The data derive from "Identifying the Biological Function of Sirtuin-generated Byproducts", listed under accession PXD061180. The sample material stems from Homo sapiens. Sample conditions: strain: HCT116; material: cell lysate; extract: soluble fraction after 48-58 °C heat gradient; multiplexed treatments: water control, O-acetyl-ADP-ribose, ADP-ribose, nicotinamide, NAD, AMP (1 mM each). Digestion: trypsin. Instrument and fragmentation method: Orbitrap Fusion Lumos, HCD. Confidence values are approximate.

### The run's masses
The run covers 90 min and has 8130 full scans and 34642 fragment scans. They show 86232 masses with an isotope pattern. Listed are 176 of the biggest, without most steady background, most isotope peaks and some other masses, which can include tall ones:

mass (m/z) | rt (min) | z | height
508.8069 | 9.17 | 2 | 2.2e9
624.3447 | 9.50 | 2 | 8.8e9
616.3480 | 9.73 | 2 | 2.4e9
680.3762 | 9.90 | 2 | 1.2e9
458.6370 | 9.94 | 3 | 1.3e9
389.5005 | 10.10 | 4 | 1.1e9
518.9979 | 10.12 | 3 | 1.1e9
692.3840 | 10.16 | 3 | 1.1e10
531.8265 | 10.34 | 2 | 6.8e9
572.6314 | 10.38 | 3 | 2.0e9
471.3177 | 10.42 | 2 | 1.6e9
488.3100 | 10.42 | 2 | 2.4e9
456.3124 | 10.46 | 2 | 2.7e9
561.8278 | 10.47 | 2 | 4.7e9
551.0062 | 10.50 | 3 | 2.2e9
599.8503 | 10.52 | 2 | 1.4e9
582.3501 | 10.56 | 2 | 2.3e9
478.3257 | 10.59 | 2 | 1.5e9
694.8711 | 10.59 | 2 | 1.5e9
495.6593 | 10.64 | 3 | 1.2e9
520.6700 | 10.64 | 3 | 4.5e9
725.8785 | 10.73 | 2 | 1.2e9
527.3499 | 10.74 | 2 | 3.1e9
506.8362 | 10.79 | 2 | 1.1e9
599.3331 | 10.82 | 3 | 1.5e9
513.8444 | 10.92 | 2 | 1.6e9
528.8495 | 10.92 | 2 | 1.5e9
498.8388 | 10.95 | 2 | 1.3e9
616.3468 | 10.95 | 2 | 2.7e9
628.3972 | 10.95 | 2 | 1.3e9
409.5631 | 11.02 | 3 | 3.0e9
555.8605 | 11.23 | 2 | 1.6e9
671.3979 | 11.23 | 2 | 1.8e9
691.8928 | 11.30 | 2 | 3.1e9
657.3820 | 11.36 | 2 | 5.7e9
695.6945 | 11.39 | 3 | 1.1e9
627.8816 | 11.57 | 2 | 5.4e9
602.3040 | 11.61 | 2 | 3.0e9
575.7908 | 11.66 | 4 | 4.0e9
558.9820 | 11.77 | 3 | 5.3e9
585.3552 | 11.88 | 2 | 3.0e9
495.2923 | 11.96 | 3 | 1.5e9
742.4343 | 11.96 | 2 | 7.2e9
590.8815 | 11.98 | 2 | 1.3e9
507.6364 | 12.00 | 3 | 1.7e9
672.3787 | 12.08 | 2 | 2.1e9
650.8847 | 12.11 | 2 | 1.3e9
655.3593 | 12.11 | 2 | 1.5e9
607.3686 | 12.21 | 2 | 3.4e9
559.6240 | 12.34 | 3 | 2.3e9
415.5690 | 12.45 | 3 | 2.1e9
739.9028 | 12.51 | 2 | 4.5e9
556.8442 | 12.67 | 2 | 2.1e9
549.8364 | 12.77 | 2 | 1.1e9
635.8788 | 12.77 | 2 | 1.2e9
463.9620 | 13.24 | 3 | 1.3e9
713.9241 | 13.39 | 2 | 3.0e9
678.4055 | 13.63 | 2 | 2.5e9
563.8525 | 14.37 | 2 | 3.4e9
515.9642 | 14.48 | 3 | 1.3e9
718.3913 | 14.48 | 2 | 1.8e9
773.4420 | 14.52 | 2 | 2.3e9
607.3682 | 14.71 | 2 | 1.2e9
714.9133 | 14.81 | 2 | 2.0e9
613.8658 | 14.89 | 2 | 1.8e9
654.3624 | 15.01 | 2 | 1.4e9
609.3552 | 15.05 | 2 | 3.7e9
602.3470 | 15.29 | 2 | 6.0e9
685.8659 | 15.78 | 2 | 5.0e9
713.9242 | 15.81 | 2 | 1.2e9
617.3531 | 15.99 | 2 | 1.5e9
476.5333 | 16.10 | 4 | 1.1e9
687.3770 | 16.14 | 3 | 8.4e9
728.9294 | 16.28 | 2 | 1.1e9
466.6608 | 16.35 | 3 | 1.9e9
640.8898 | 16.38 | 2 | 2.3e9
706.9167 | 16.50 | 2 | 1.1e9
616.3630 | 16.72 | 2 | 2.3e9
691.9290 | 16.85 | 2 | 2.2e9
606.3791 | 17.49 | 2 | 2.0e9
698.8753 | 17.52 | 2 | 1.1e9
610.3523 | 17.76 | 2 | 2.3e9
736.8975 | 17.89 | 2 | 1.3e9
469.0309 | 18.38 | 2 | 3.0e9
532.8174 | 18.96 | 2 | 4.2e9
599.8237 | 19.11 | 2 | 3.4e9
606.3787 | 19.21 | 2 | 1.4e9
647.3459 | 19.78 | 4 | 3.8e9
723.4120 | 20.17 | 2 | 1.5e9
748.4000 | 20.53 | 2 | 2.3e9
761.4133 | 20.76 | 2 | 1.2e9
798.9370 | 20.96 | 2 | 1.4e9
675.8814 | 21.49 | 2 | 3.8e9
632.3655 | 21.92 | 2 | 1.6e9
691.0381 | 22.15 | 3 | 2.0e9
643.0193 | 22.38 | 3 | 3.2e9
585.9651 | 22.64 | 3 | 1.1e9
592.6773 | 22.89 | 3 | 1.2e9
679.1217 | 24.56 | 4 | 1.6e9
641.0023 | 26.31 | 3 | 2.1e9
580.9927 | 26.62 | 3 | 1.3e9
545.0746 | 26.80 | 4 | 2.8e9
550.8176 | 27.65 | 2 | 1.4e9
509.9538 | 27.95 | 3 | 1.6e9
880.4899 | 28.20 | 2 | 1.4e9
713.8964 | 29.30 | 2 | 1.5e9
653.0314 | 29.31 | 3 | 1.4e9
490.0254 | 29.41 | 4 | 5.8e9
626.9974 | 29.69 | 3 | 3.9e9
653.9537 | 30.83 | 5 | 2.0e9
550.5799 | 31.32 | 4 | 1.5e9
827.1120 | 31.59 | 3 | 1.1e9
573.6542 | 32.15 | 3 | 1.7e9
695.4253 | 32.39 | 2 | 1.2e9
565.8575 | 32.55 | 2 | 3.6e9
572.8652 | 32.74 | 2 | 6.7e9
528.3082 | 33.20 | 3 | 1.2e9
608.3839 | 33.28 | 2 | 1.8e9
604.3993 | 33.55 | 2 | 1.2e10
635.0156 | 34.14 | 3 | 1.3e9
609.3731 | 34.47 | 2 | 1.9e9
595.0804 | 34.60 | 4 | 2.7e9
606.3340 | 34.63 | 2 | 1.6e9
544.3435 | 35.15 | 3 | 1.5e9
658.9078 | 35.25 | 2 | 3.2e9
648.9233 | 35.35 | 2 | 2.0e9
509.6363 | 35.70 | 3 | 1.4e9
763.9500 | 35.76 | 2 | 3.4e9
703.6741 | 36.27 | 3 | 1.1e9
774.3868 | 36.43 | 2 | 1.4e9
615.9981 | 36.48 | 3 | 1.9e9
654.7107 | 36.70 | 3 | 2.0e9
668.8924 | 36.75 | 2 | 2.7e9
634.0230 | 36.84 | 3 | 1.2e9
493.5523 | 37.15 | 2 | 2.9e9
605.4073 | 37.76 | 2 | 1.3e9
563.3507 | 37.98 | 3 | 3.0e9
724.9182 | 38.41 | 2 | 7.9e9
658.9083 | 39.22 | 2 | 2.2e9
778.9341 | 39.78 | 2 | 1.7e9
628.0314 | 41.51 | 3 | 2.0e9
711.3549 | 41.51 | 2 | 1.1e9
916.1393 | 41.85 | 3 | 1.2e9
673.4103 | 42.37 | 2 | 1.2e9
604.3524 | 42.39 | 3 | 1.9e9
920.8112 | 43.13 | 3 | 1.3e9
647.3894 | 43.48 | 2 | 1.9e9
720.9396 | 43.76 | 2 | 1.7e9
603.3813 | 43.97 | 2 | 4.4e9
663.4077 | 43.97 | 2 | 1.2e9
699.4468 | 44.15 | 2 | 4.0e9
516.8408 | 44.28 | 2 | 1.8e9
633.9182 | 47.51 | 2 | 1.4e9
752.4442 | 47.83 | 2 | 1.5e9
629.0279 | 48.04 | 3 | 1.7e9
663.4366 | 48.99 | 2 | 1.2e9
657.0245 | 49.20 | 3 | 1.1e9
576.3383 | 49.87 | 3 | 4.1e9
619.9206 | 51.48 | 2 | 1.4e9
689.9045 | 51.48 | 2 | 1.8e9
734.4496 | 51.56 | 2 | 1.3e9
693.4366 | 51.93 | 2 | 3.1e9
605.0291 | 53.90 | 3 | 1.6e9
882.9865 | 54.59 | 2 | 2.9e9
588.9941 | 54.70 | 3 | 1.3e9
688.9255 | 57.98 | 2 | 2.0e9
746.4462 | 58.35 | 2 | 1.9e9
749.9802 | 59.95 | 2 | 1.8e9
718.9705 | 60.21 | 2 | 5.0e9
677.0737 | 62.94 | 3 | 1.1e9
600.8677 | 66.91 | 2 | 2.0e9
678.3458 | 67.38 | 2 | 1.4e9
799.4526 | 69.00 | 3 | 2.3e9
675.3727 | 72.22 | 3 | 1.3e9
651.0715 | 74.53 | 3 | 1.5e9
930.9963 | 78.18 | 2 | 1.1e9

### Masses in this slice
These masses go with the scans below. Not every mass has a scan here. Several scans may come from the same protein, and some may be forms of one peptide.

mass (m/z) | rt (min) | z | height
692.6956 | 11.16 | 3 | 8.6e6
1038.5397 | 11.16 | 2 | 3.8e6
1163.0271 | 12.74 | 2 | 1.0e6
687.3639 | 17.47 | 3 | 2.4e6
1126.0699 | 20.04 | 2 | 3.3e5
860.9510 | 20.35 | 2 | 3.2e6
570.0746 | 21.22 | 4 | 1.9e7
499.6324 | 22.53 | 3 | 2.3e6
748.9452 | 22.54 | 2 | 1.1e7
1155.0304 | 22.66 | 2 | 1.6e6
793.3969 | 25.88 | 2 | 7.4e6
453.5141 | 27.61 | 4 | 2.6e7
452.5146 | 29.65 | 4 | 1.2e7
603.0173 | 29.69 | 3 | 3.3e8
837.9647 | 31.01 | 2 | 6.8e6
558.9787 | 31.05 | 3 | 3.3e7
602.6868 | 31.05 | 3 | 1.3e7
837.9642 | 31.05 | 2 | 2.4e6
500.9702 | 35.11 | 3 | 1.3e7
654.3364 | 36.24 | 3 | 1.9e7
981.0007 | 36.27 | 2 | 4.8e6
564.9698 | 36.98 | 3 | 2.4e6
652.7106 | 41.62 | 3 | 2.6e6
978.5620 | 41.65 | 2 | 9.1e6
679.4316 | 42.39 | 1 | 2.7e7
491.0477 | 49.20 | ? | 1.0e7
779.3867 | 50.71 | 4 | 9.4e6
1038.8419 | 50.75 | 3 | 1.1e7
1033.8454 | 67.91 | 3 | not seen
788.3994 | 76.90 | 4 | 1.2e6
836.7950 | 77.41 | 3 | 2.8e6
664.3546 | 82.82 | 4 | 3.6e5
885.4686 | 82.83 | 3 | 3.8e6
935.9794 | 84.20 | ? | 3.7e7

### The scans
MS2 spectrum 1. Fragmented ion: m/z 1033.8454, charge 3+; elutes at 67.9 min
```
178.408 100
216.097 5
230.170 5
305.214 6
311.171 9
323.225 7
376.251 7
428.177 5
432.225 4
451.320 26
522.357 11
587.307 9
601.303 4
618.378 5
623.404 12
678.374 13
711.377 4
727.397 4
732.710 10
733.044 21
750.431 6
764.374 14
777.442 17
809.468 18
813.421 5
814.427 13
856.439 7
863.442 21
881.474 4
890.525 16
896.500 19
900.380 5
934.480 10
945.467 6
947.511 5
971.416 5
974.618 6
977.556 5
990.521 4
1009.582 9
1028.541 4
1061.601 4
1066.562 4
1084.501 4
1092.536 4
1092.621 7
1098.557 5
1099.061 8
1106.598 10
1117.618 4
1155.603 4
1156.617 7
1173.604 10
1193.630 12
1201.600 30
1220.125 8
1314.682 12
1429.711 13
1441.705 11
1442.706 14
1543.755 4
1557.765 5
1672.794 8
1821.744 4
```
ID: [TMTpro]-ASSQVLSESPSQDSLDAFMSEM[Oxidation]K[TMTpro] selected as M+1 0.99
Protein: Kanadaptin (SLC4A1AP, Q9BWU0)
Fragment assignments:
  305.214 cleaved tag
  376.251 b1
  428.177 internal-PSQD
  451.320 y1
  678.374 b4
  727.397 y3
  750.431 y4-CH4SO
  777.442 b5
  814.427 y4
  881.474 y5-CH4SO
  890.525 b6
  945.467 y5
  977.556 b7
  1028.541 y6-CH4SO
  1092.536 y6
  1106.598 b8
  1193.630 b9

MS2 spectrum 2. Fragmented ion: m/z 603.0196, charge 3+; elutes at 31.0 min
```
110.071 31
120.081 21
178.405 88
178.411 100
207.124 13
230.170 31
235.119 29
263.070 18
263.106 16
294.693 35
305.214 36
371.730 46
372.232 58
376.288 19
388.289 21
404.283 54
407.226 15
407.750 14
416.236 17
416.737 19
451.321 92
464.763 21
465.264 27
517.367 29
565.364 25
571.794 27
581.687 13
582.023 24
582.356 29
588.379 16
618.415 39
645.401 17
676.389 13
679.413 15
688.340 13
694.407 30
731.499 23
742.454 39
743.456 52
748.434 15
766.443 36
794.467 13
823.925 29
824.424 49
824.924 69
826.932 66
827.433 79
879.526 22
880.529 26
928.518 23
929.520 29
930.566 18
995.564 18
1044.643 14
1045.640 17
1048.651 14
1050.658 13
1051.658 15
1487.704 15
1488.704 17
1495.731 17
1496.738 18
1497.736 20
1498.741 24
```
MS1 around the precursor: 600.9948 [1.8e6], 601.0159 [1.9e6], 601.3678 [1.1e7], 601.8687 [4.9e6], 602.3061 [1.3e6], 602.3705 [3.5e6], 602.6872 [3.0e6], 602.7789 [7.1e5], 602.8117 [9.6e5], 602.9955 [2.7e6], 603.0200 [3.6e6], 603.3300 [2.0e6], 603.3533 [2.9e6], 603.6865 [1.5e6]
ID: [TMTpro]-VITLM[Oxidation]DAPGHK[TMTpro] selected as M+1 0.98
Protein: HBS1-like protein (HBS1L, Q9Y450)
Fragment assignments:
  110.071 imm. H
  294.693 y2²⁺
  305.214 cleaved tag
  371.730 y4²⁺
  372.232 y4²⁺+i
  376.288 a1
  404.283 b1
  451.321 y1
  464.763 y6²⁺
  465.264 y6²⁺+i
  517.367 b2
  588.379 y2
  618.415 b3
  645.401 y3
  731.499 b4
  742.454 y4
  743.456 y4+i
  928.518 y6
  929.520 y6+i

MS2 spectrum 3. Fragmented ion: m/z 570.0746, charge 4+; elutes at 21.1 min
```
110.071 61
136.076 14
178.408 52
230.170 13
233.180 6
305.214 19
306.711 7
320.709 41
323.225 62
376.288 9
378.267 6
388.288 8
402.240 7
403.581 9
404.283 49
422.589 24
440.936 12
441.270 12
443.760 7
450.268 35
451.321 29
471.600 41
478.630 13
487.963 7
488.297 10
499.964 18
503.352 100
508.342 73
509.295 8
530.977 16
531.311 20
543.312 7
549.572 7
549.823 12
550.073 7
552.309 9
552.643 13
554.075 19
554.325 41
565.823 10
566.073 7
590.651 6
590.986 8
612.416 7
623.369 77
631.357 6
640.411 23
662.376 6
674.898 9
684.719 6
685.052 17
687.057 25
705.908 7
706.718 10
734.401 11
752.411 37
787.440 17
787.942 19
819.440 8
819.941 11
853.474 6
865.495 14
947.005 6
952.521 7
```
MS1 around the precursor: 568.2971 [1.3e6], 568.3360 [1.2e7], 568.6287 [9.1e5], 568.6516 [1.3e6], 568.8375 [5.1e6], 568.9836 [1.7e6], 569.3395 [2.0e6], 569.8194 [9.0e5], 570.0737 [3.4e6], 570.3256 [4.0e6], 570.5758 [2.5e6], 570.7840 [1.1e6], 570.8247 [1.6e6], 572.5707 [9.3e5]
ID: unassigned

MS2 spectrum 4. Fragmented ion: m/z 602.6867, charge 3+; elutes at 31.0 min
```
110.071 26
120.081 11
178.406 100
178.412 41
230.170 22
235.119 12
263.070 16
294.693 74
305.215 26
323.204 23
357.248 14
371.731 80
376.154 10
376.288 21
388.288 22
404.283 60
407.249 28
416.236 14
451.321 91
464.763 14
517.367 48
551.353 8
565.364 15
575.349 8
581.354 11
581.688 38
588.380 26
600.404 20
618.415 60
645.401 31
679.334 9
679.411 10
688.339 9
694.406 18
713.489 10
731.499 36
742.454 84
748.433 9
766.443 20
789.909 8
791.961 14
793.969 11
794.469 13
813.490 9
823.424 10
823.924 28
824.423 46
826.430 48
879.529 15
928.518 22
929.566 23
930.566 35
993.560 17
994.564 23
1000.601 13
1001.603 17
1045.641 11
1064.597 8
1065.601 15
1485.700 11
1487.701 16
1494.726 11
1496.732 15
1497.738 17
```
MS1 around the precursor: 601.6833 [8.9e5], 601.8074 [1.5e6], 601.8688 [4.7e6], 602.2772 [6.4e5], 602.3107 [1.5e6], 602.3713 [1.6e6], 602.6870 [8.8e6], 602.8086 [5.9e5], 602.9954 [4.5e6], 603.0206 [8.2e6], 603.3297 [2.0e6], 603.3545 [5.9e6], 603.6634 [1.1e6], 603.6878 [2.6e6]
ID: [TMTpro]-VITLM[Oxidation]DAPGHK[TMTpro] 0.99
Protein: HBS1-like protein (HBS1L, Q9Y450)
Fragment assignments:
  110.071 imm. H
  263.070 internal-M[Oxidation]D
  294.693 y2²⁺
  305.215 cleaved tag
  323.204 y3²⁺
  371.731 y4²⁺
  376.154 internal-LM[Oxidation]D
  376.288 a1
  404.283 b1
  407.249 y5²⁺
  451.321 y1
  464.763 y6²⁺
  517.367 b2
  581.354 p-CH4SO³⁺
  588.380 y2
  600.404 b3-H2O
  618.415 b3
  645.401 y3
  713.489 b4-H2O
  731.499 b4
  742.454 y4
  813.490 y5
  928.518 y6
  929.566 b6-CH4SO
  993.560 b6
  1000.601 b7-CH4SO
  1001.603 b7-CH4SO+i
  1064.597 b7

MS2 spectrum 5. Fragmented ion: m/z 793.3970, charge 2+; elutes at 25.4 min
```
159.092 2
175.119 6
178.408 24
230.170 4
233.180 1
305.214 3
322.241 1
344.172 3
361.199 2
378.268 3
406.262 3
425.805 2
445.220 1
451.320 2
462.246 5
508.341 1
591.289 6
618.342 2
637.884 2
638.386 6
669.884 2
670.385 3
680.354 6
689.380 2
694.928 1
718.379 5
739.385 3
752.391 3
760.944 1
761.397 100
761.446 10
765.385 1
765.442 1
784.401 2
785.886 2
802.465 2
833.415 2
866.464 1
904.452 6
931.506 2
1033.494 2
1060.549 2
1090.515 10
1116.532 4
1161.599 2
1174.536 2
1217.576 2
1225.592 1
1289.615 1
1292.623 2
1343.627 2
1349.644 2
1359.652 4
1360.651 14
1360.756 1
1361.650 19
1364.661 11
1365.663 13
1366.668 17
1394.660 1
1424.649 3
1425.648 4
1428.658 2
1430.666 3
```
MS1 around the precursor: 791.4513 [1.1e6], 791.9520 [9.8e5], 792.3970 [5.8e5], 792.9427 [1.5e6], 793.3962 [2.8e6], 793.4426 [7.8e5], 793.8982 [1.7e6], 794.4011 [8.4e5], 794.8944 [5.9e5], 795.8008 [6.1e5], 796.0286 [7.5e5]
ID: [TMTpro]-TM[Oxidation]EALEETWR 0.90
Protein: Spectrin alpha chain, non-erythrocytic 1 (SPTAN1, Q13813)
Fragment assignments:
  159.092 imm. W
  175.119 y1
  305.214 cleaved tag
  344.172 y2-NH3
  361.199 y2
  378.268 a1
  406.262 b1
  445.220 y3-NH3
  462.246 y3
  591.289 y4
  618.342 b3-CH4SO
  689.380 b4-CH4SO
  761.397 p-CH4SO²⁺
  802.465 b5-CH4SO
  833.415 y6
  866.464 b5
  904.452 y7
  931.506 b6-CH4SO
  1033.494 y8
  1060.549 b7-CH4SO
  1116.532 y9-CH4SO
  1161.599 b8-CH4SO
  1225.592 b8

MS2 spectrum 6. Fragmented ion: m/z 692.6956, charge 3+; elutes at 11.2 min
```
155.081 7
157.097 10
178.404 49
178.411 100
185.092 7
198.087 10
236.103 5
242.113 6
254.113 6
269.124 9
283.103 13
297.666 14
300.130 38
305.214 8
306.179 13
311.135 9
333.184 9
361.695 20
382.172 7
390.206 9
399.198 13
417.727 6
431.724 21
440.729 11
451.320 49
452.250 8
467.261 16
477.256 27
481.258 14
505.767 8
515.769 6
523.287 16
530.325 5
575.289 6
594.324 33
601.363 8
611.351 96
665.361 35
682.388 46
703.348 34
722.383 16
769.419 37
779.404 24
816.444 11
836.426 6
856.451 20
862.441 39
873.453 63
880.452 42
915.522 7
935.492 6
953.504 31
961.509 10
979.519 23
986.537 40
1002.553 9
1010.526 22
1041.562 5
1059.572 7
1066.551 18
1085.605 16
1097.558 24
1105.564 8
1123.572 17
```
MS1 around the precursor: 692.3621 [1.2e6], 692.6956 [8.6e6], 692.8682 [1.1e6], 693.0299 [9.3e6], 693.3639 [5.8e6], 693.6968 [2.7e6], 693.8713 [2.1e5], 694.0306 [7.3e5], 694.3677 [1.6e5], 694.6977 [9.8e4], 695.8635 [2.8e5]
ID: [TMTpro]-M[Oxidation]AAAGGTVSGPSSAC[Carbamidomethyl]K[TMTpro] 0.99
Protein: E3 ubiquitin-protein ligase HECTD1 (HECTD1, Q9ULT8)
Fragment assignments:
  155.081 internal-GP
  157.097 internal-PS-CO
  185.092 internal-PS
  242.113 internal-SGP
  297.666 y2-NH3²⁺
  305.214 cleaved tag
  306.179 y2²⁺
  333.184 y3-NH3²⁺
  451.320 y1
  452.250 b1
  477.256 y6²⁺
  505.767 y7²⁺
  523.287 b2
  530.325 b3-CH4SO
  594.324 b3
  601.363 b4-CH4SO
  611.351 y2
  665.361 b4
  682.388 y3
  722.383 b5
  769.419 y4
  779.404 b6
  856.451 y5
  862.441 b7-H2O
  880.452 b7
  915.522 b8-CH4SO
  935.492 y6-H2O
  953.504 y6
  961.509 b8-H2O
  979.519 b8
  1002.553 b9-CH4SO
  1010.526 y7
  1059.572 b10-CH4SO
  1066.551 b9
  1097.558 y8
  1105.564 b10-H2O
  1123.572 b10

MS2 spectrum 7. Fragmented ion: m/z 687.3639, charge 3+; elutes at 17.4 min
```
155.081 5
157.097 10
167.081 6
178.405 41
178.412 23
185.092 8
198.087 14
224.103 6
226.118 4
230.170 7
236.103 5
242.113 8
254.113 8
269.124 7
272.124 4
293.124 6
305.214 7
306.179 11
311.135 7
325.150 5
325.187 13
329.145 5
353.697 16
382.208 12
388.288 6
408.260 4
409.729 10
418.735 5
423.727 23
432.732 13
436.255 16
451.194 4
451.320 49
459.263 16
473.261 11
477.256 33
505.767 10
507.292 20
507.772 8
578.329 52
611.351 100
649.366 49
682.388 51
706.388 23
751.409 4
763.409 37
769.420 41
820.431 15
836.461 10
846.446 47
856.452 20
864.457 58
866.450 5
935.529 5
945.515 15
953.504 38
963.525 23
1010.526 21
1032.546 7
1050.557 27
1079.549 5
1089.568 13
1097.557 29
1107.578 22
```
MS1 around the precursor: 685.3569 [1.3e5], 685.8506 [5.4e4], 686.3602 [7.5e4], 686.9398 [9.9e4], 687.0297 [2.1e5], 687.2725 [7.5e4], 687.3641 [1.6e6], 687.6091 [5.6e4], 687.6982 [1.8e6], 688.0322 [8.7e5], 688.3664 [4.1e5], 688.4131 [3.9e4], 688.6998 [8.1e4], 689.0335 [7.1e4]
Relative to scan 6, this peptide measures about 16.00 Da lighter. Recurring here: scan 6's y3, y4, y5, y6, y6²⁺, y7, y7²⁺ and y8. Shifted by that mass: scan 6's b1 to 436.255, b2 to 507.292, b3 to 578.329, b4 to 649.366, b5 to 706.388.
ID: [TMTpro]-MAAAGGTVSGPSSAC[Carbamidomethyl]K[TMTpro] 0.99
Protein: E3 ubiquitin-protein ligase HECTD1 (HECTD1, Q9ULT8)
Fragment assignments:
  155.081 internal-GP
  157.097 internal-PS-CO
  167.081 internal-PS-H2O
  185.092 internal-PS
  224.103 internal-SGP-H2O
  242.113 internal-SGP
  254.113 internal-PSS-H2O
  272.124 internal-PSS
  305.214 cleaved tag
  306.179 y2²⁺
  329.145 internal-SGPS
  408.260 a1
  436.255 b1
  451.320 y1
  477.256 y6²⁺
  505.767 y7²⁺
  507.292 b2
  578.329 b3
  611.351 y2
  649.366 b4
  682.388 y3
  706.388 b5
  751.409 y4-H2O
  763.409 b6
  769.420 y4
  836.461 a7
  846.446 b7-H2O
  856.452 y5
  864.457 b7
  935.529 a8
  945.515 b8-H2O
  953.504 y6
  963.525 b8
  1010.526 y7
  1032.546 b9-H2O
  1050.557 b9
  1079.549 y8-H2O
  1089.568 b10-H2O
  1097.557 y8
  1107.578 b10

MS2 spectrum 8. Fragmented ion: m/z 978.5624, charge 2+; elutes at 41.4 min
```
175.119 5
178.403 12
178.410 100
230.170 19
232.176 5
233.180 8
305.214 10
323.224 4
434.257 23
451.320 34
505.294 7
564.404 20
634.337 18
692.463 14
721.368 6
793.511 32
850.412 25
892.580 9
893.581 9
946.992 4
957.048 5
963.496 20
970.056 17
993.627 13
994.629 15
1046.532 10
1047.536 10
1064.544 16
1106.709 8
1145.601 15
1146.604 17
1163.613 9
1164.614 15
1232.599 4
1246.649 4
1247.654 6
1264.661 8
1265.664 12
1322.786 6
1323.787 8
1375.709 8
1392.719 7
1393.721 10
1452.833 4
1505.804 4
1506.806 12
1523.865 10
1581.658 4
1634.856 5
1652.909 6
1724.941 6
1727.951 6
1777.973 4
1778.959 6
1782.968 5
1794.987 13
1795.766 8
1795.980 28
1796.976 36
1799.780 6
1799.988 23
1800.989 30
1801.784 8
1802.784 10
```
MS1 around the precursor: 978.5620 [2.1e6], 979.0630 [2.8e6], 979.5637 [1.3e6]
ID: [TMTpro]-EAESELTVTQLK[TMTpro] 0.99
Protein: Kanadaptin (SLC4A1AP, Q9BWU0)
Fragment assignments:
  305.214 cleaved tag
  434.257 b1
  451.320 y1
  505.294 b2
  564.404 y2
  634.337 b3
  692.463 y3
  721.368 b4
  793.511 y4
  850.412 b5
  892.580 y5
  893.581 y5+i
  963.496 b6
  970.056 p-NH3²⁺
  993.627 y6
  994.629 y6+i
  1046.532 b7-H2O
  1047.536 b7-H2O+i
  1064.544 b7
  1106.709 y7
  1145.601 b8-H2O
  1146.604 b8-H2O+i
  1163.613 b8
  1246.649 b9-H2O
  1247.654 b9-H2O+i
  1264.661 b9
  1265.664 b9+i
  1322.786 y9
  1323.787 y9+i
  1392.719 b10
  1393.721 b10+i
  1505.804 b11

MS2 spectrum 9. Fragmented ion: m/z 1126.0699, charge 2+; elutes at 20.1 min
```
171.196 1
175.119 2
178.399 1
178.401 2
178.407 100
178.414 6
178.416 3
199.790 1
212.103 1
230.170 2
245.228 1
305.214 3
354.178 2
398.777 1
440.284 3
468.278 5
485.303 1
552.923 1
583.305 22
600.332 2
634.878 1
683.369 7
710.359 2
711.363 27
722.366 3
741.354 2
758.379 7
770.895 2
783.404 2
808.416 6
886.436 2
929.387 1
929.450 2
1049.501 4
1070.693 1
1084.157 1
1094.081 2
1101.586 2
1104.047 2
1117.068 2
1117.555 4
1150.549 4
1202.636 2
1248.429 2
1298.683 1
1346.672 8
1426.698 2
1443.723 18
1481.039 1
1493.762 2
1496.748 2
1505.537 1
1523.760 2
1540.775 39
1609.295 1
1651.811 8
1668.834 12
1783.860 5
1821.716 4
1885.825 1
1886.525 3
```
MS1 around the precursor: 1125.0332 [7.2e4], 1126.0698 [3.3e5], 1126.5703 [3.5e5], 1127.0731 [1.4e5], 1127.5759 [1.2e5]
ID: [TMTpro]-YDQPPPVTYQPQQTER 0.99
Protein: Protein salvador homolog 1 (SAV1, Q9H4B6)
Fragment assignments:
  175.119 y1
  305.214 cleaved tag
  354.178 internal-QPQ
  440.284 a1
  468.278 b1
  583.305 b2
  683.369 a3
  711.363 b3
  722.366 y12²⁺
  741.354 y6-NH3
  758.379 y6
  770.895 y13²⁺
  808.416 b4
  886.436 y7
  1049.501 y8
  1101.586 b7
  1117.068 p-H2O²⁺
  1117.555 p-NH3²⁺
  1150.549 y9
  1202.636 b8
  1346.672 y11
  1426.698 y12-NH3
  1443.723 y12
  1493.762 b10
  1523.760 y13-NH3
  1540.775 y13
  1651.811 y14-NH3
  1668.834 y14
  1783.860 y15

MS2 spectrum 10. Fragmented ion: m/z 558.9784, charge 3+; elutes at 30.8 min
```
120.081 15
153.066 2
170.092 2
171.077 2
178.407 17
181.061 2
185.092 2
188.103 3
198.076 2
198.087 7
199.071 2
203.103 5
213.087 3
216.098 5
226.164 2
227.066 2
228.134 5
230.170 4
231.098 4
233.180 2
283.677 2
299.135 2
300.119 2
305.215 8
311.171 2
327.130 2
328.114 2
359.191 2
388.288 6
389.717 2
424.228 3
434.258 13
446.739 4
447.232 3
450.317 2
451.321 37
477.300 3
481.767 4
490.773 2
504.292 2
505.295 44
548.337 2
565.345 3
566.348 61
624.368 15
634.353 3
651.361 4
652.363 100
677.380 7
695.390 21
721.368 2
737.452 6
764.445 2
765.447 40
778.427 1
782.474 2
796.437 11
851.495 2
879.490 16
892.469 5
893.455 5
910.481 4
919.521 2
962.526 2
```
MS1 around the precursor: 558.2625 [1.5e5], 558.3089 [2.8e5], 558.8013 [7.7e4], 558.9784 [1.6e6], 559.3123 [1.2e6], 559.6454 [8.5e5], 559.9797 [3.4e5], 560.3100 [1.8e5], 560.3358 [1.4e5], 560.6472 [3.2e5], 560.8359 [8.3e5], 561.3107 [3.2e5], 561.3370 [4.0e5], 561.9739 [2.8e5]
ID: [TMTpro]-EAFLNTEDK[TMTpro] 0.99
Protein: Spectrin alpha chain, non-erythrocytic 1 (SPTAN1, Q13813)
Fragment assignments:
  120.081 imm. F
  188.103 internal-NT-CO
  198.087 internal-NT-H2O
  203.103 internal-TE-CO
  213.087 internal-TE-H2O
  216.098 internal-NT
  226.164 y1²⁺
  228.134 internal-LN
  231.098 internal-TE
  283.677 y2²⁺
  305.215 cleaved tag
  389.717 y4-H2O²⁺
  434.258 b1
  446.739 y5-H2O²⁺
  447.232 y5-NH3²⁺
  451.321 y1
  477.300 a2
  505.295 b2
  548.337 y2-H2O
  566.348 y2
  624.368 a3
  634.353 b3-H2O
  652.363 b3
  677.380 y3-H2O
  695.390 y3
  737.452 a4
  765.447 b4
  778.427 y4-H2O
  796.437 y4
  851.495 a5
  879.490 b5
  892.469 y5-H2O
  893.455 y5-NH3
  910.481 y5
  962.526 b6-H2O

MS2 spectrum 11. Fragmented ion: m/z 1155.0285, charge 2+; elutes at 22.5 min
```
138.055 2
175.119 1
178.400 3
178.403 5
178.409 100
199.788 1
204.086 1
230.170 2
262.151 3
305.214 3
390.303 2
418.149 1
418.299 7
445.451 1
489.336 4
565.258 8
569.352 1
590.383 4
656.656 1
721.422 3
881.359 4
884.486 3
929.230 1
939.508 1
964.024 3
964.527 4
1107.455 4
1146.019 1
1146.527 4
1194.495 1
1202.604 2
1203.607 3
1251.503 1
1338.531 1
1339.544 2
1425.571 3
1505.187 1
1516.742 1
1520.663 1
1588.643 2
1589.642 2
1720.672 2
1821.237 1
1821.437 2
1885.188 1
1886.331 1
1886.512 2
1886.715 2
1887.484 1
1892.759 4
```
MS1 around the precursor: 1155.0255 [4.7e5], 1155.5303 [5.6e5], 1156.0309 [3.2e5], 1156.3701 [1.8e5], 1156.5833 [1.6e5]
ID: [TMTpro]-LATMYSSGSPEGGSDSSESR 0.99
Protein: E3 ubiquitin-protein ligase HECTD1 (HECTD1, Q9ULT8)
Fragment assignments:
  175.119 y1
  262.151 y2
  305.214 cleaved tag
  390.303 a1
  418.299 b1
  489.336 b2
  565.258 y5
  590.383 b3
  721.422 b4
  881.359 y9
  884.486 b5
  1107.455 y11
  1146.019 p-H2O²⁺
  1194.495 y12
  1202.604 b9
  1203.607 b9+i
  1251.503 y13
  1338.531 y14
  1339.544 y14+i
  1425.571 y15
  1588.643 y16
  1589.642 y16+i

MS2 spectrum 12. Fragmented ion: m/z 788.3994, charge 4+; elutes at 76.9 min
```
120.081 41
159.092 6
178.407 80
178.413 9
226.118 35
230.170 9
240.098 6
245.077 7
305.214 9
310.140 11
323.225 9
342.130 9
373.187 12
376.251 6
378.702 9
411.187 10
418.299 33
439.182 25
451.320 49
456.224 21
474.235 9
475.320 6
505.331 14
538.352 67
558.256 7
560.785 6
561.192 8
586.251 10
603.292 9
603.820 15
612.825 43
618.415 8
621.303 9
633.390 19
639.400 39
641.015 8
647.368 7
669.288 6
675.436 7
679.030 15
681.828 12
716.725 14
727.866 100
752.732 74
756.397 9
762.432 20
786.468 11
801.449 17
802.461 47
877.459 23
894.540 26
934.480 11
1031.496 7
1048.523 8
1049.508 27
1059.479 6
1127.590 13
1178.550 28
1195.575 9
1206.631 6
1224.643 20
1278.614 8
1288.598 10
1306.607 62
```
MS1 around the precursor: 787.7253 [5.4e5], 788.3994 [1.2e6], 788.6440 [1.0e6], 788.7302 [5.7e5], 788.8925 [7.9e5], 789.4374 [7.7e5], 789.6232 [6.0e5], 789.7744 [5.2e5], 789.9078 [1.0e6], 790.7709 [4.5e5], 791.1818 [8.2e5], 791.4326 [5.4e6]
ID: [TMTpro]-ISQEDGDEQPQFTFPPDEFTSK[TMTpro] 0.90
Protein: E3 ubiquitin-protein ligase HECTD1 (HECTD1, Q9ULT8)
Fragment assignments:
  120.081 imm. F
  226.118 internal-QP
  245.077 internal-ED
  305.214 cleaved tag
  310.140 internal-PPD
  342.130 internal-PDE
  373.187 internal-PQF
  418.299 b1
  439.182 internal-PPDE
  451.320 y1
  474.235 internal-PQFT
  505.331 b2
  538.352 y2
  586.251 internal-PPDEF
  603.820 y8-H2O²⁺
  612.825 y8²⁺
  621.303 internal-PQFTF
  633.390 b3
  639.400 y3
  762.432 b4
  786.468 y4
  877.459 b5
  934.480 b6
  1031.496 b7-H2O
  1049.508 b7
  1127.590 y7
  1178.550 b8
  1206.631 y8-H2O
  1224.643 y8
  1278.614 a9
  1288.598 b9-H2O
  1306.607 b9

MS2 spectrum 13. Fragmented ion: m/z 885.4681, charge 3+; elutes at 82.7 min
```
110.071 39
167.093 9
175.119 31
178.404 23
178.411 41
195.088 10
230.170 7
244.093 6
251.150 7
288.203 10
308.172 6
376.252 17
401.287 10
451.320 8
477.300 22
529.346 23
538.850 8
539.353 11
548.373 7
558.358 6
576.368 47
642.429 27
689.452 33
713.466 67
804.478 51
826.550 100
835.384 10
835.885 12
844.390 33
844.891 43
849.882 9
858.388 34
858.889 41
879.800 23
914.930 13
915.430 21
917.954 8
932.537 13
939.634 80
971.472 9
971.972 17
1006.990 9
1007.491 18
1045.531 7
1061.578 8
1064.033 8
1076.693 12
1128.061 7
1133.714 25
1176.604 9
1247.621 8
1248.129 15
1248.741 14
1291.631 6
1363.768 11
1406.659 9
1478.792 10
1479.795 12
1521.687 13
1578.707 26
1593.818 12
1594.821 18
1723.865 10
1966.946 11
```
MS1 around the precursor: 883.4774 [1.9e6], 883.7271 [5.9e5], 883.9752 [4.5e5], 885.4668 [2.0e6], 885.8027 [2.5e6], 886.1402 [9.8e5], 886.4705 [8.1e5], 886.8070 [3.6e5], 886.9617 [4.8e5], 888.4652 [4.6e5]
ID: [TMTpro]-ATVLDQEDDDDGHLLALQIIR 0.99
Protein: E3 ubiquitin-protein ligase HECTD1 (HECTD1, Q9ULT8)
Fragment assignments:
  110.071 imm. H
  167.093 internal-GH-CO
  175.119 y1
  195.088 internal-GH
  244.093 internal-DQ
  251.150 internal-HL
  288.203 y2
  308.172 internal-GHL
  376.252 b1
  401.287 y3
  477.300 b2
  529.346 y4
  538.850 y9²⁺
  548.373 a3
  558.358 b3-H2O
  576.368 b3
  642.429 y5
  689.452 b4
  713.466 y6
  804.478 b5
  826.550 y7
  849.882 b13-NH3²⁺
  858.388 b13²⁺
  858.889 b13²⁺+i
  879.800 p-NH3³⁺
  914.930 b14²⁺
  915.430 b14²⁺+i
  932.537 b6
  939.634 y8
  971.472 b15²⁺
  971.972 b15²⁺+i
  1006.990 b16²⁺
  1007.491 b16²⁺+i
  1061.578 b7
  1076.693 y9
  1133.714 y10
  1176.604 b8
  1248.741 y11
  1291.631 b9
  1363.768 y12
  1406.659 b10
  1478.792 y13
  1479.795 y13+i
  1521.687 b11
  1578.707 b12
  1593.818 y14
  1594.821 y14+i

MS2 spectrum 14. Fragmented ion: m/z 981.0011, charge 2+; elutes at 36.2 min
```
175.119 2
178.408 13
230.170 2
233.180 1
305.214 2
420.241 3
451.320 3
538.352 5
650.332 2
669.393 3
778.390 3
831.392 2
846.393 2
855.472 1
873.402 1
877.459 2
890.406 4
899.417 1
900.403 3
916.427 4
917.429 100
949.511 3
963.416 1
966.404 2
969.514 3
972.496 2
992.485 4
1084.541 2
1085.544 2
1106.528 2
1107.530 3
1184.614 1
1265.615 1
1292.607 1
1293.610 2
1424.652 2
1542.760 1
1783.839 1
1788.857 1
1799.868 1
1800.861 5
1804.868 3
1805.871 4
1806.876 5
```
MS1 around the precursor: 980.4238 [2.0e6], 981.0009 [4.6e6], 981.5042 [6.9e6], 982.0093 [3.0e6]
ID: [TMTpro]-DTEQVDNWMSK[TMTpro] 0.99
Protein: Spectrin alpha chain, non-erythrocytic 1 (SPTAN1, Q13813)
Fragment assignments:
  305.214 cleaved tag
  420.241 b1
  451.320 y1
  538.352 y2
  650.332 b3
  669.393 y3
  778.390 b4
  855.472 y4
  877.459 b5
  969.514 y5
  972.496 p-NH3²⁺
  992.485 b6
  1084.541 y6
  1085.544 y6+i
  1106.528 b7
  1107.530 b7+i
  1292.607 b8

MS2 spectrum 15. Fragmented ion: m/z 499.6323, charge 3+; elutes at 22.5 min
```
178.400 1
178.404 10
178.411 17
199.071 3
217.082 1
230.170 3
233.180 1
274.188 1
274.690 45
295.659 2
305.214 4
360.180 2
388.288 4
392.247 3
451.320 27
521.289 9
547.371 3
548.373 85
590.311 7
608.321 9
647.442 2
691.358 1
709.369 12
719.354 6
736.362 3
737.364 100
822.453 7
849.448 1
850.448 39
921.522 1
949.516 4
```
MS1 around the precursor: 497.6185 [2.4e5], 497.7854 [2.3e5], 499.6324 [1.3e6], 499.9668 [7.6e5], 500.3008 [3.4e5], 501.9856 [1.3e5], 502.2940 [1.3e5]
ID: [TMTpro]-SESEIVPK[TMTpro] 0.99
Protein: HBS1-like protein (HBS1L, Q9Y450)
Fragment assignments:
  199.071 internal-ES-H2O
  217.082 internal-ES
  274.690 y2²⁺
  305.214 cleaved tag
  392.247 b1
  451.320 y1
  521.289 b2
  548.373 y2
  590.311 b3-H2O
  608.321 b3
  647.442 y3
  709.369 a4
  719.354 b4-H2O
  737.364 b4
  822.453 a5
  850.448 b5
  921.522 a6
  949.516 b6

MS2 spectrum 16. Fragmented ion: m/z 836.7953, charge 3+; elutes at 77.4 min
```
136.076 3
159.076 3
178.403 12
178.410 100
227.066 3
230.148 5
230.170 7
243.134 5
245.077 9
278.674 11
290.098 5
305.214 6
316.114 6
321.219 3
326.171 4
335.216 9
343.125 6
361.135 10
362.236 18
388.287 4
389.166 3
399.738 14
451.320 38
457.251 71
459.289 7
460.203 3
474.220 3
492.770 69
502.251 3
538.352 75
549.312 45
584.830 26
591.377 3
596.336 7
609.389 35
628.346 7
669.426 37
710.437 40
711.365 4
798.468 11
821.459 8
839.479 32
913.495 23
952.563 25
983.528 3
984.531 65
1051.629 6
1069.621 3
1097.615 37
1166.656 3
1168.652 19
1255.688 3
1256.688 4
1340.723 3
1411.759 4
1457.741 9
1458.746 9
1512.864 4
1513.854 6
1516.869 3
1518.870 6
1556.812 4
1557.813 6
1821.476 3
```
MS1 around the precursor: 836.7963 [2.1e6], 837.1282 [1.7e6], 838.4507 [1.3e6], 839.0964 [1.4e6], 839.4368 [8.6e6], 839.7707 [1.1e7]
ID: [TMTpro]-GPPIEDAIASSDVLETASK[TMTpro] 0.99
Protein: HBS1-like protein (HBS1L, Q9Y450)
Fragment assignments:
  159.076 internal-AS
  227.066 internal-ED-H2O
  243.134 internal-IE
  245.077 internal-ED
  290.098 internal-SSD
  305.214 cleaved tag
  316.114 internal-EDA
  361.135 internal-ASSD
  362.236 b1
  389.166 internal-SSDV
  451.320 y1
  459.289 b2
  538.352 y2
  591.377 y3-H2O
  609.389 y3
  669.426 b4
  710.437 y4
  798.468 b5
  839.479 y5
  913.495 b6
  952.563 y6
  984.531 b7
  1051.629 y7
  1069.621 a8
  1097.615 b8
  1166.656 y8
  1168.652 b9
  1255.688 b10
  1256.688 b10+i
  1340.723 y10
  1411.759 y11
  1457.741 b12
  1458.746 b12+i
  1556.812 b13
  1557.813 b13+i

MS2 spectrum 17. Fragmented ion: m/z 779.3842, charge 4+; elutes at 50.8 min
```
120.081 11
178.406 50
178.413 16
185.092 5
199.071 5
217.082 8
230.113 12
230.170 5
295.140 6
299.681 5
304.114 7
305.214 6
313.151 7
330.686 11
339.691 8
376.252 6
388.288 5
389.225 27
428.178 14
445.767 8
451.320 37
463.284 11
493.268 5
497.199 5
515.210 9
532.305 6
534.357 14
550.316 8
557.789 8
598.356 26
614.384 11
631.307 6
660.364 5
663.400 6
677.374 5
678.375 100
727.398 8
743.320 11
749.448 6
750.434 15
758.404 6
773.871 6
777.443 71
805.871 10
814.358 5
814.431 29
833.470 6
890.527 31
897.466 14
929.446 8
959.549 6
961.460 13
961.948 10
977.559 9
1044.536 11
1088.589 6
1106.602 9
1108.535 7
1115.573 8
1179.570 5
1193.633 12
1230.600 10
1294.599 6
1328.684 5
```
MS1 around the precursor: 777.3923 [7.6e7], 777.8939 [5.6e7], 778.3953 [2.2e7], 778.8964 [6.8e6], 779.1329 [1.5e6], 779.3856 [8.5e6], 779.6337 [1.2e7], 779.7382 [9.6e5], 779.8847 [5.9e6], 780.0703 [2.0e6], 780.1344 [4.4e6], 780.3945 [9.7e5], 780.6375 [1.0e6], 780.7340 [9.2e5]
ID: [TMTpro]-ASSQVLSESPSQDSLDAFM[Oxidation]SEM[Oxidation]K[TMTpro] 0.99
Protein: Kanadaptin (SLC4A1AP, Q9BWU0)
Fragment assignments:
  120.081 imm. F
  185.092 internal-SP
  199.071 internal-SE-H2O
  217.082 internal-SE
  295.140 internal-PSQ-H2O
  299.681 y2²⁺
  304.114 internal-SES
  305.214 cleaved tag
  313.151 internal-PSQ
  376.252 b1
  428.178 internal-PSQD
  451.320 y1
  463.284 b2
  515.210 internal-PSQDS
  532.305 b3-H2O
  534.357 y2-CH4SO
  550.316 b3
  598.356 y2
  660.364 b4-H2O
  663.400 y3-CH4SO
  678.375 b4
  727.398 y3
  749.448 a5
  750.434 y4-CH4SO
  777.443 b5
  814.431 y4
  890.527 b6
  897.466 y5-CH4SO
  959.549 b7-H2O
  961.460 y5
  977.559 b7
  1044.536 y6-CH4SO
  1088.589 b8-H2O
  1106.602 b8
  1108.535 y6
  1115.573 y7-CH4SO
  1179.570 y7
  1193.633 b9
  1230.600 y8-CH4SO
  1294.599 y8

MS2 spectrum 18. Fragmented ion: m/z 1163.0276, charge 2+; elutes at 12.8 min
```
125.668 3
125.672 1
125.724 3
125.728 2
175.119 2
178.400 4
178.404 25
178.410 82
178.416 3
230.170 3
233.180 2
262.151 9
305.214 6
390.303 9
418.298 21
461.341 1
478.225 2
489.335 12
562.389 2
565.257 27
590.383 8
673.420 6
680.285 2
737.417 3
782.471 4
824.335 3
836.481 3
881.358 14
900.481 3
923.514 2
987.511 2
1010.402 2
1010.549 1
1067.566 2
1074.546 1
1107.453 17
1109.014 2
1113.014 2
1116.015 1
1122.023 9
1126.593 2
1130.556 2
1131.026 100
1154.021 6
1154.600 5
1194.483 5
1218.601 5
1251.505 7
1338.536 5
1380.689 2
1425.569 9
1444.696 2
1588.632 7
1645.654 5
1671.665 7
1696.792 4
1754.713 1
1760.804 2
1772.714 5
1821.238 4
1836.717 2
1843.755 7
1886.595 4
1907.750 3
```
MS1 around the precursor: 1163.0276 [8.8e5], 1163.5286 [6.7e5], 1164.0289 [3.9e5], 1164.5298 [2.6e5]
Relative to scan 11, the neutral mass is about 16.00 Da heavier. Recurring here: scan 11's y5, y9, y11, y12, y13, y14, y15 and y16. Shifted by that mass: scan 11's b4 to 737.417, b5 to 900.481, b9 to 1218.601.
ID: [TMTpro]-LATM[Oxidation]YSSGSPEGGSDSSESR 0.99
Protein: E3 ubiquitin-protein ligase HECTD1 (HECTD1, Q9ULT8)
Fragment assignments:
  175.119 y1
  262.151 y2
  305.214 cleaved tag
  390.303 a1
  418.298 b1
  461.341 a2
  478.225 y4
  489.335 b2
  562.389 a3
  565.257 y5
  590.383 b3
  673.420 b4-CH4SO
  680.285 y6
  737.417 b4
  824.335 y8
  836.481 b5-CH4SO
  881.358 y9
  900.481 b5
  923.514 b6-CH4SO
  987.511 b6
  1010.402 y10
  1010.549 b7-CH4SO
  1067.566 b8-CH4SO
  1074.546 b7
  1107.453 y11
  1131.026 p-CH4SO²⁺
  1154.021 p-H2O²⁺
  1154.600 b9-CH4SO
  1194.483 y12
  1218.601 b9
  1251.505 y13
  1338.536 y14
  1380.689 b11-CH4SO
  1425.569 y15
  1444.696 b11
  1588.632 y16
  1671.665 y17-CH4SO
  1696.792 b15-CH4SO
  1760.804 b15
  1772.714 y18-CH4SO
  1836.717 y18
  1843.755 y19-CH4SO
  1907.750 y19

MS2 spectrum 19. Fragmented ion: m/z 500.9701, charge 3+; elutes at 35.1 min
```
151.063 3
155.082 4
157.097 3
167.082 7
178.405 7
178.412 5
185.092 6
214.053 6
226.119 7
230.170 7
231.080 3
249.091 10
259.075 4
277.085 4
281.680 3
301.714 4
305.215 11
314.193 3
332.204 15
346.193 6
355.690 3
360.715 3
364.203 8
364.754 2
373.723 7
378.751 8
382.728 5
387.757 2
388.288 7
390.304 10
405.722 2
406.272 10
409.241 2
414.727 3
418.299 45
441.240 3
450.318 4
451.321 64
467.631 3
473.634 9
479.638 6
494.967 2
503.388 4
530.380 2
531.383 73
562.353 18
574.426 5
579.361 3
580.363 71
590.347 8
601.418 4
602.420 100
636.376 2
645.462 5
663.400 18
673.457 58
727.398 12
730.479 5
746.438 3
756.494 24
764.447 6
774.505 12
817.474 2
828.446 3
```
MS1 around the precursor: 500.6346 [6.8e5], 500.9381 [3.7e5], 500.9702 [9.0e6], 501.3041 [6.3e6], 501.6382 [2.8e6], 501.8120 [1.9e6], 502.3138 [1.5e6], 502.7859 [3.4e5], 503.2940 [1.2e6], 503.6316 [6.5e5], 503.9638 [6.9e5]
ID: [TMTpro]-LLAATM[Oxidation]EK[TMTpro] 0.99
Protein: E3 ubiquitin-protein ligase HECTD1 (HECTD1, Q9ULT8)
Fragment assignments:
  231.080 internal-TM[Oxidation]-H2O
  249.091 internal-TM[Oxidation]
  259.075 internal-M[Oxidation]E-H2O
  277.085 internal-M[Oxidation]E
  281.680 y2-H2O²⁺
  305.215 cleaved tag
  332.204 y3-CH4SO²⁺
  355.690 y3-NH3²⁺
  364.203 y3²⁺
  382.728 y4-CH4SO²⁺
  390.304 a1
  405.722 y4-H2O²⁺
  414.727 y4²⁺
  418.299 b1
  441.240 y5-H2O²⁺
  451.321 y1
  479.638 p-CH4SO³⁺
  494.967 p-H2O³⁺
  503.388 a2
  531.383 b2
  562.353 y2-H2O
  574.426 a3
  580.363 y2
  602.420 b3
  645.462 a4
  663.400 y3-CH4SO
  673.457 b4
  727.398 y3
  756.494 b5-H2O
  764.447 y4-CH4SO
  774.505 b5
  828.446 y4

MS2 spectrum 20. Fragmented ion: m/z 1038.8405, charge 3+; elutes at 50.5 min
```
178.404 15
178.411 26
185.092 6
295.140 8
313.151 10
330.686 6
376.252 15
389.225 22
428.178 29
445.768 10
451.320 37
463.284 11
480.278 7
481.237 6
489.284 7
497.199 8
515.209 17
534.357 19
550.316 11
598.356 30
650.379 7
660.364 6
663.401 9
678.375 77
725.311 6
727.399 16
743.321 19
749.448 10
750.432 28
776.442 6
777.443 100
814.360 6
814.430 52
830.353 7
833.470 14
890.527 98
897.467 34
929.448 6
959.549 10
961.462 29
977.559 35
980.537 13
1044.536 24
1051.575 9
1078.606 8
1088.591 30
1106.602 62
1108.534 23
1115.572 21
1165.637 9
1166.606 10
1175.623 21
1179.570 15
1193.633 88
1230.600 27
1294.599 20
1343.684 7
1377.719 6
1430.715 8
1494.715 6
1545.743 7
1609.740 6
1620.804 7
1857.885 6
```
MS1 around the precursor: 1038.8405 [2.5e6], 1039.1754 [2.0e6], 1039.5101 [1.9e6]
The same neutral mass as scan 17, in a different charge state and at about the same time. Shared peaks include scan 17's y1, y2, y3, y4, y5, y6, y7 and y8.
ID: [TMTpro]-ASSQVLSESPSQDSLDAFM[Oxidation]SEM[Oxidation]K[TMTpro] 0.99
Protein: Kanadaptin (SLC4A1AP, Q9BWU0)
Fragment assignments:
  185.092 internal-SP
  295.140 internal-PSQ-H2O
  313.151 internal-PSQ
  376.252 b1
  428.178 internal-PSQD
  451.320 y1
  463.284 b2
  481.237 y5²⁺
  515.209 internal-PSQDS
  534.357 y2-CH4SO
  550.316 b3
  598.356 y2
  650.379 a4
  660.364 b4-H2O
  663.401 y3-CH4SO
  678.375 b4
  727.399 y3
  749.448 a5
  750.432 y4-CH4SO
  777.443 b5
  814.430 y4
  890.527 b6
  897.467 y5-CH4SO
  959.549 b7-H2O
  961.462 y5
  977.559 b7
  1044.536 y6-CH4SO
  1078.606 a8
  1088.591 b8-H2O
  1106.602 b8
  1108.534 y6
  1115.572 y7-CH4SO
  1165.637 a9
  1175.623 b9-H2O
  1179.570 y7
  1193.633 b9
  1230.600 y8-CH4SO
  1294.599 y8
  1343.684 y9-CH4SO
  1377.719 b11
  1430.715 y10-CH4SO
  1494.715 y10
  1545.743 y11-CH4SO
  1609.740 y11
  1620.804 b13
  1857.885 y14-CH4SO

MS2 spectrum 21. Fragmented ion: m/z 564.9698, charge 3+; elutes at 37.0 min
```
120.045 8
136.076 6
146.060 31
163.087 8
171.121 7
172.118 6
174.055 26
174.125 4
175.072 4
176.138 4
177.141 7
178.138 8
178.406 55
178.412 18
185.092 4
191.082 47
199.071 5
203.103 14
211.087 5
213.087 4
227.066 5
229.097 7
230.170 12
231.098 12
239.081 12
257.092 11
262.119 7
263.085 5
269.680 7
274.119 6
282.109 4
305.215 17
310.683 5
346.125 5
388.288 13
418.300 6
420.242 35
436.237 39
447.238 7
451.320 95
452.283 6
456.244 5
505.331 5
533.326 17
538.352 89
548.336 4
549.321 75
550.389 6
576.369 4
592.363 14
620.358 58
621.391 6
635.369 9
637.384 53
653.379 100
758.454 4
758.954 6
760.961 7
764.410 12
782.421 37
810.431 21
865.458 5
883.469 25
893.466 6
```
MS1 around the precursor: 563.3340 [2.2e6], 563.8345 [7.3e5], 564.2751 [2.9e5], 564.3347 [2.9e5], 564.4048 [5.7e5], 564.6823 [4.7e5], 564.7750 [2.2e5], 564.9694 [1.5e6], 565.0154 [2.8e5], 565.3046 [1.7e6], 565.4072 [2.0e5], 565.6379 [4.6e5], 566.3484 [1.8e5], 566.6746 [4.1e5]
ID: [TMTpro]-SVGSFEEDSK[TMTpro] 0.99
Protein: E3 ubiquitin-protein ligase HECTD1 (HECTD1, Q9ULT8)
Fragment assignments:
  269.680 y2²⁺
  305.215 cleaved tag
  451.320 y1
  538.352 y2
  548.336 b3
  635.369 b4
  653.379 y3
  764.410 y4-H2O
  893.466 b6-H2O

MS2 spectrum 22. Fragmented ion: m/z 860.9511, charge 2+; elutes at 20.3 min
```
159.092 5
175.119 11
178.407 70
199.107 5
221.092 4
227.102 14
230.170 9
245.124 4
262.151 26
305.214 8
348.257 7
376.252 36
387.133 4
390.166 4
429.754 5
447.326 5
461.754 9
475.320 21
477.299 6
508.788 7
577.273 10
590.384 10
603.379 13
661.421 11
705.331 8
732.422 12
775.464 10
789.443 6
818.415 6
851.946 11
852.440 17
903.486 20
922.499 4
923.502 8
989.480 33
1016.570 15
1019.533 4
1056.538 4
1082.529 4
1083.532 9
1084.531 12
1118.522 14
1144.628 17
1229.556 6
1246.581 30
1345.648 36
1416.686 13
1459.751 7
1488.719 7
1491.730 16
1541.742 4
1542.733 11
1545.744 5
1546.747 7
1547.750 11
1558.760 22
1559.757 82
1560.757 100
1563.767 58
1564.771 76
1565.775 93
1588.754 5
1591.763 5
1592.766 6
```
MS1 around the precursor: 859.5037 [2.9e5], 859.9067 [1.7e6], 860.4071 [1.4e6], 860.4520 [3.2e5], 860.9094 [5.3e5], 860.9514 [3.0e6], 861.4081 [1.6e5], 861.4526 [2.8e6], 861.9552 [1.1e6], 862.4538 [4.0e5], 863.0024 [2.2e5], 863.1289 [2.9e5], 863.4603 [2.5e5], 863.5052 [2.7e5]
ID: [TMTpro]-AVQEGNIQWESR 0.99
Protein: F-box only protein 42 (FBXO42, Q6P3S6)
Fragment assignments:
  159.092 imm. W
  175.119 y1
  245.124 y2-NH3
  262.151 y2
  305.214 cleaved tag
  348.257 a1
  376.252 b1
  447.326 a2
  475.320 b2
  577.273 y4
  603.379 b3
  705.331 y5
  732.422 b4
  789.443 b5
  818.415 y6
  851.946 p-H2O²⁺
  852.440 p-NH3²⁺
  903.486 b6
  989.480 y8
  1016.570 b7
  1118.522 y9
  1144.628 b8
  1229.556 y10-NH3
  1246.581 y10
  1345.648 y11
  1459.751 b10

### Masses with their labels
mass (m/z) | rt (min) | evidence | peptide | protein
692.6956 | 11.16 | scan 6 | [TMTpro]-M[Oxidation]AAAGGTVSGPSSAC[Carbamidomethyl]K[TMTpro] | HECTD1
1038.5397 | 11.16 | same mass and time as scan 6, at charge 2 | [TMTpro]-M[Oxidation]AAAGGTVSGPSSAC[Carbamidomethyl]K[TMTpro] | HECTD1
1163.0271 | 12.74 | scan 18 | [TMTpro]-LATM[Oxidation]YSSGSPEGGSDSSESR | HECTD1
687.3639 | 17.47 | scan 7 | [TMTpro]-MAAAGGTVSGPSSAC[Carbamidomethyl]K[TMTpro] | HECTD1
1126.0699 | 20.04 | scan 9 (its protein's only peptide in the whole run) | [TMTpro]-YDQPPPVTYQPQQTER | SAV1 (rests on one peptide)
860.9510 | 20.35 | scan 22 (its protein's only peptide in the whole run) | [TMTpro]-AVQEGNIQWESR | FBXO42 (rests on one peptide)
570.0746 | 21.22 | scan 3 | unknown | -
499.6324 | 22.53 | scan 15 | [TMTpro]-SESEIVPK[TMTpro] | HBS1L
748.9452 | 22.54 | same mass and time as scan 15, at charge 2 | [TMTpro]-SESEIVPK[TMTpro] | HBS1L
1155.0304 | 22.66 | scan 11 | [TMTpro]-LATMYSSGSPEGGSDSSESR | HECTD1
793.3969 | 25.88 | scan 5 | [TMTpro]-TM[Oxidation]EALEETWR | SPTAN1
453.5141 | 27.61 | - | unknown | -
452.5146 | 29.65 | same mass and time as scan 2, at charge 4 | [TMTpro]-VITLM[Oxidation]DAPGHK[TMTpro] selected as M+1 | HBS1L
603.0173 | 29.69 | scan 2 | [TMTpro]-VITLM[Oxidation]DAPGHK[TMTpro] selected as M+1 | HBS1L
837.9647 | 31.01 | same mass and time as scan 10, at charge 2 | [TMTpro]-EAFLNTEDK[TMTpro] | SPTAN1
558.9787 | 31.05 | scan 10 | [TMTpro]-EAFLNTEDK[TMTpro] | SPTAN1
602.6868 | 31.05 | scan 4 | [TMTpro]-VITLM[Oxidation]DAPGHK[TMTpro] | HBS1L
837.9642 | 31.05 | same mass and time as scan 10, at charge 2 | [TMTpro]-EAFLNTEDK[TMTpro] | SPTAN1
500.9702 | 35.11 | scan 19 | [TMTpro]-LLAATM[Oxidation]EK[TMTpro] | HECTD1
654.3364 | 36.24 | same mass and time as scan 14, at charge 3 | [TMTpro]-DTEQVDNWMSK[TMTpro] | SPTAN1
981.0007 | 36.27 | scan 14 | [TMTpro]-DTEQVDNWMSK[TMTpro] | SPTAN1
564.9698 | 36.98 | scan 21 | [TMTpro]-SVGSFEEDSK[TMTpro] | HECTD1
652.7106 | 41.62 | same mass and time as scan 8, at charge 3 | [TMTpro]-EAESELTVTQLK[TMTpro] | SLC4A1AP
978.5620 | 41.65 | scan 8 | [TMTpro]-EAESELTVTQLK[TMTpro] | SLC4A1AP
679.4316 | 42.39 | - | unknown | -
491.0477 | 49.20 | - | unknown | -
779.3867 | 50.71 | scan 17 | [TMTpro]-ASSQVLSESPSQDSLDAFM[Oxidation]SEM[Oxidation]K[TMTpro] | SLC4A1AP
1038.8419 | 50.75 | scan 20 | [TMTpro]-ASSQVLSESPSQDSLDAFM[Oxidation]SEM[Oxidation]K[TMTpro] | SLC4A1AP
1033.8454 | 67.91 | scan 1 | [TMTpro]-ASSQVLSESPSQDSLDAFMSEM[Oxidation]K[TMTpro] selected as M+1 | SLC4A1AP
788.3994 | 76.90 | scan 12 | [TMTpro]-ISQEDGDEQPQFTFPPDEFTSK[TMTpro] | HECTD1
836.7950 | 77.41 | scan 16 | [TMTpro]-GPPIEDAIASSDVLETASK[TMTpro] | HBS1L
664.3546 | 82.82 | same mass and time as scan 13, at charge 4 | [TMTpro]-ATVLDQEDDDDGHLLALQIIR | HECTD1
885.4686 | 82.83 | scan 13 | [TMTpro]-ATVLDQEDDDDGHLLALQIIR | HECTD1
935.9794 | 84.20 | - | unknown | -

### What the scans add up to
- Scans 1, 8, 17 and 20: 2 peptides of Kanadaptin (SLC4A1AP, Q9BWU0). These scans cover residues 228-239 and 468-490 of its 742 residues.
- Scans 2, 4, 15 and 16: 3 peptides of HBS1-like protein (HBS1L, Q9Y450). These scans cover residues 154-161, 196-214 and 339-349 of its 684 residues.
- Scans 5, 10 and 14: 3 peptides of Spectrin alpha chain, non-erythrocytic 1 (SPTAN1, Q13813). These scans cover residues 475-485, 1465-1473 and 2171-2180 of its 2472 residues.
- Scans 6, 7, 11, 12, 13, 18, 19 and 21: 6 peptides of E3 ubiquitin-protein ligase HECTD1 (HECTD1, Q9ULT8). These scans cover residues 240-255, 581-601, 702-721, 2018-2039, 2315-2324 and 2598-2605 of its 2610 residues.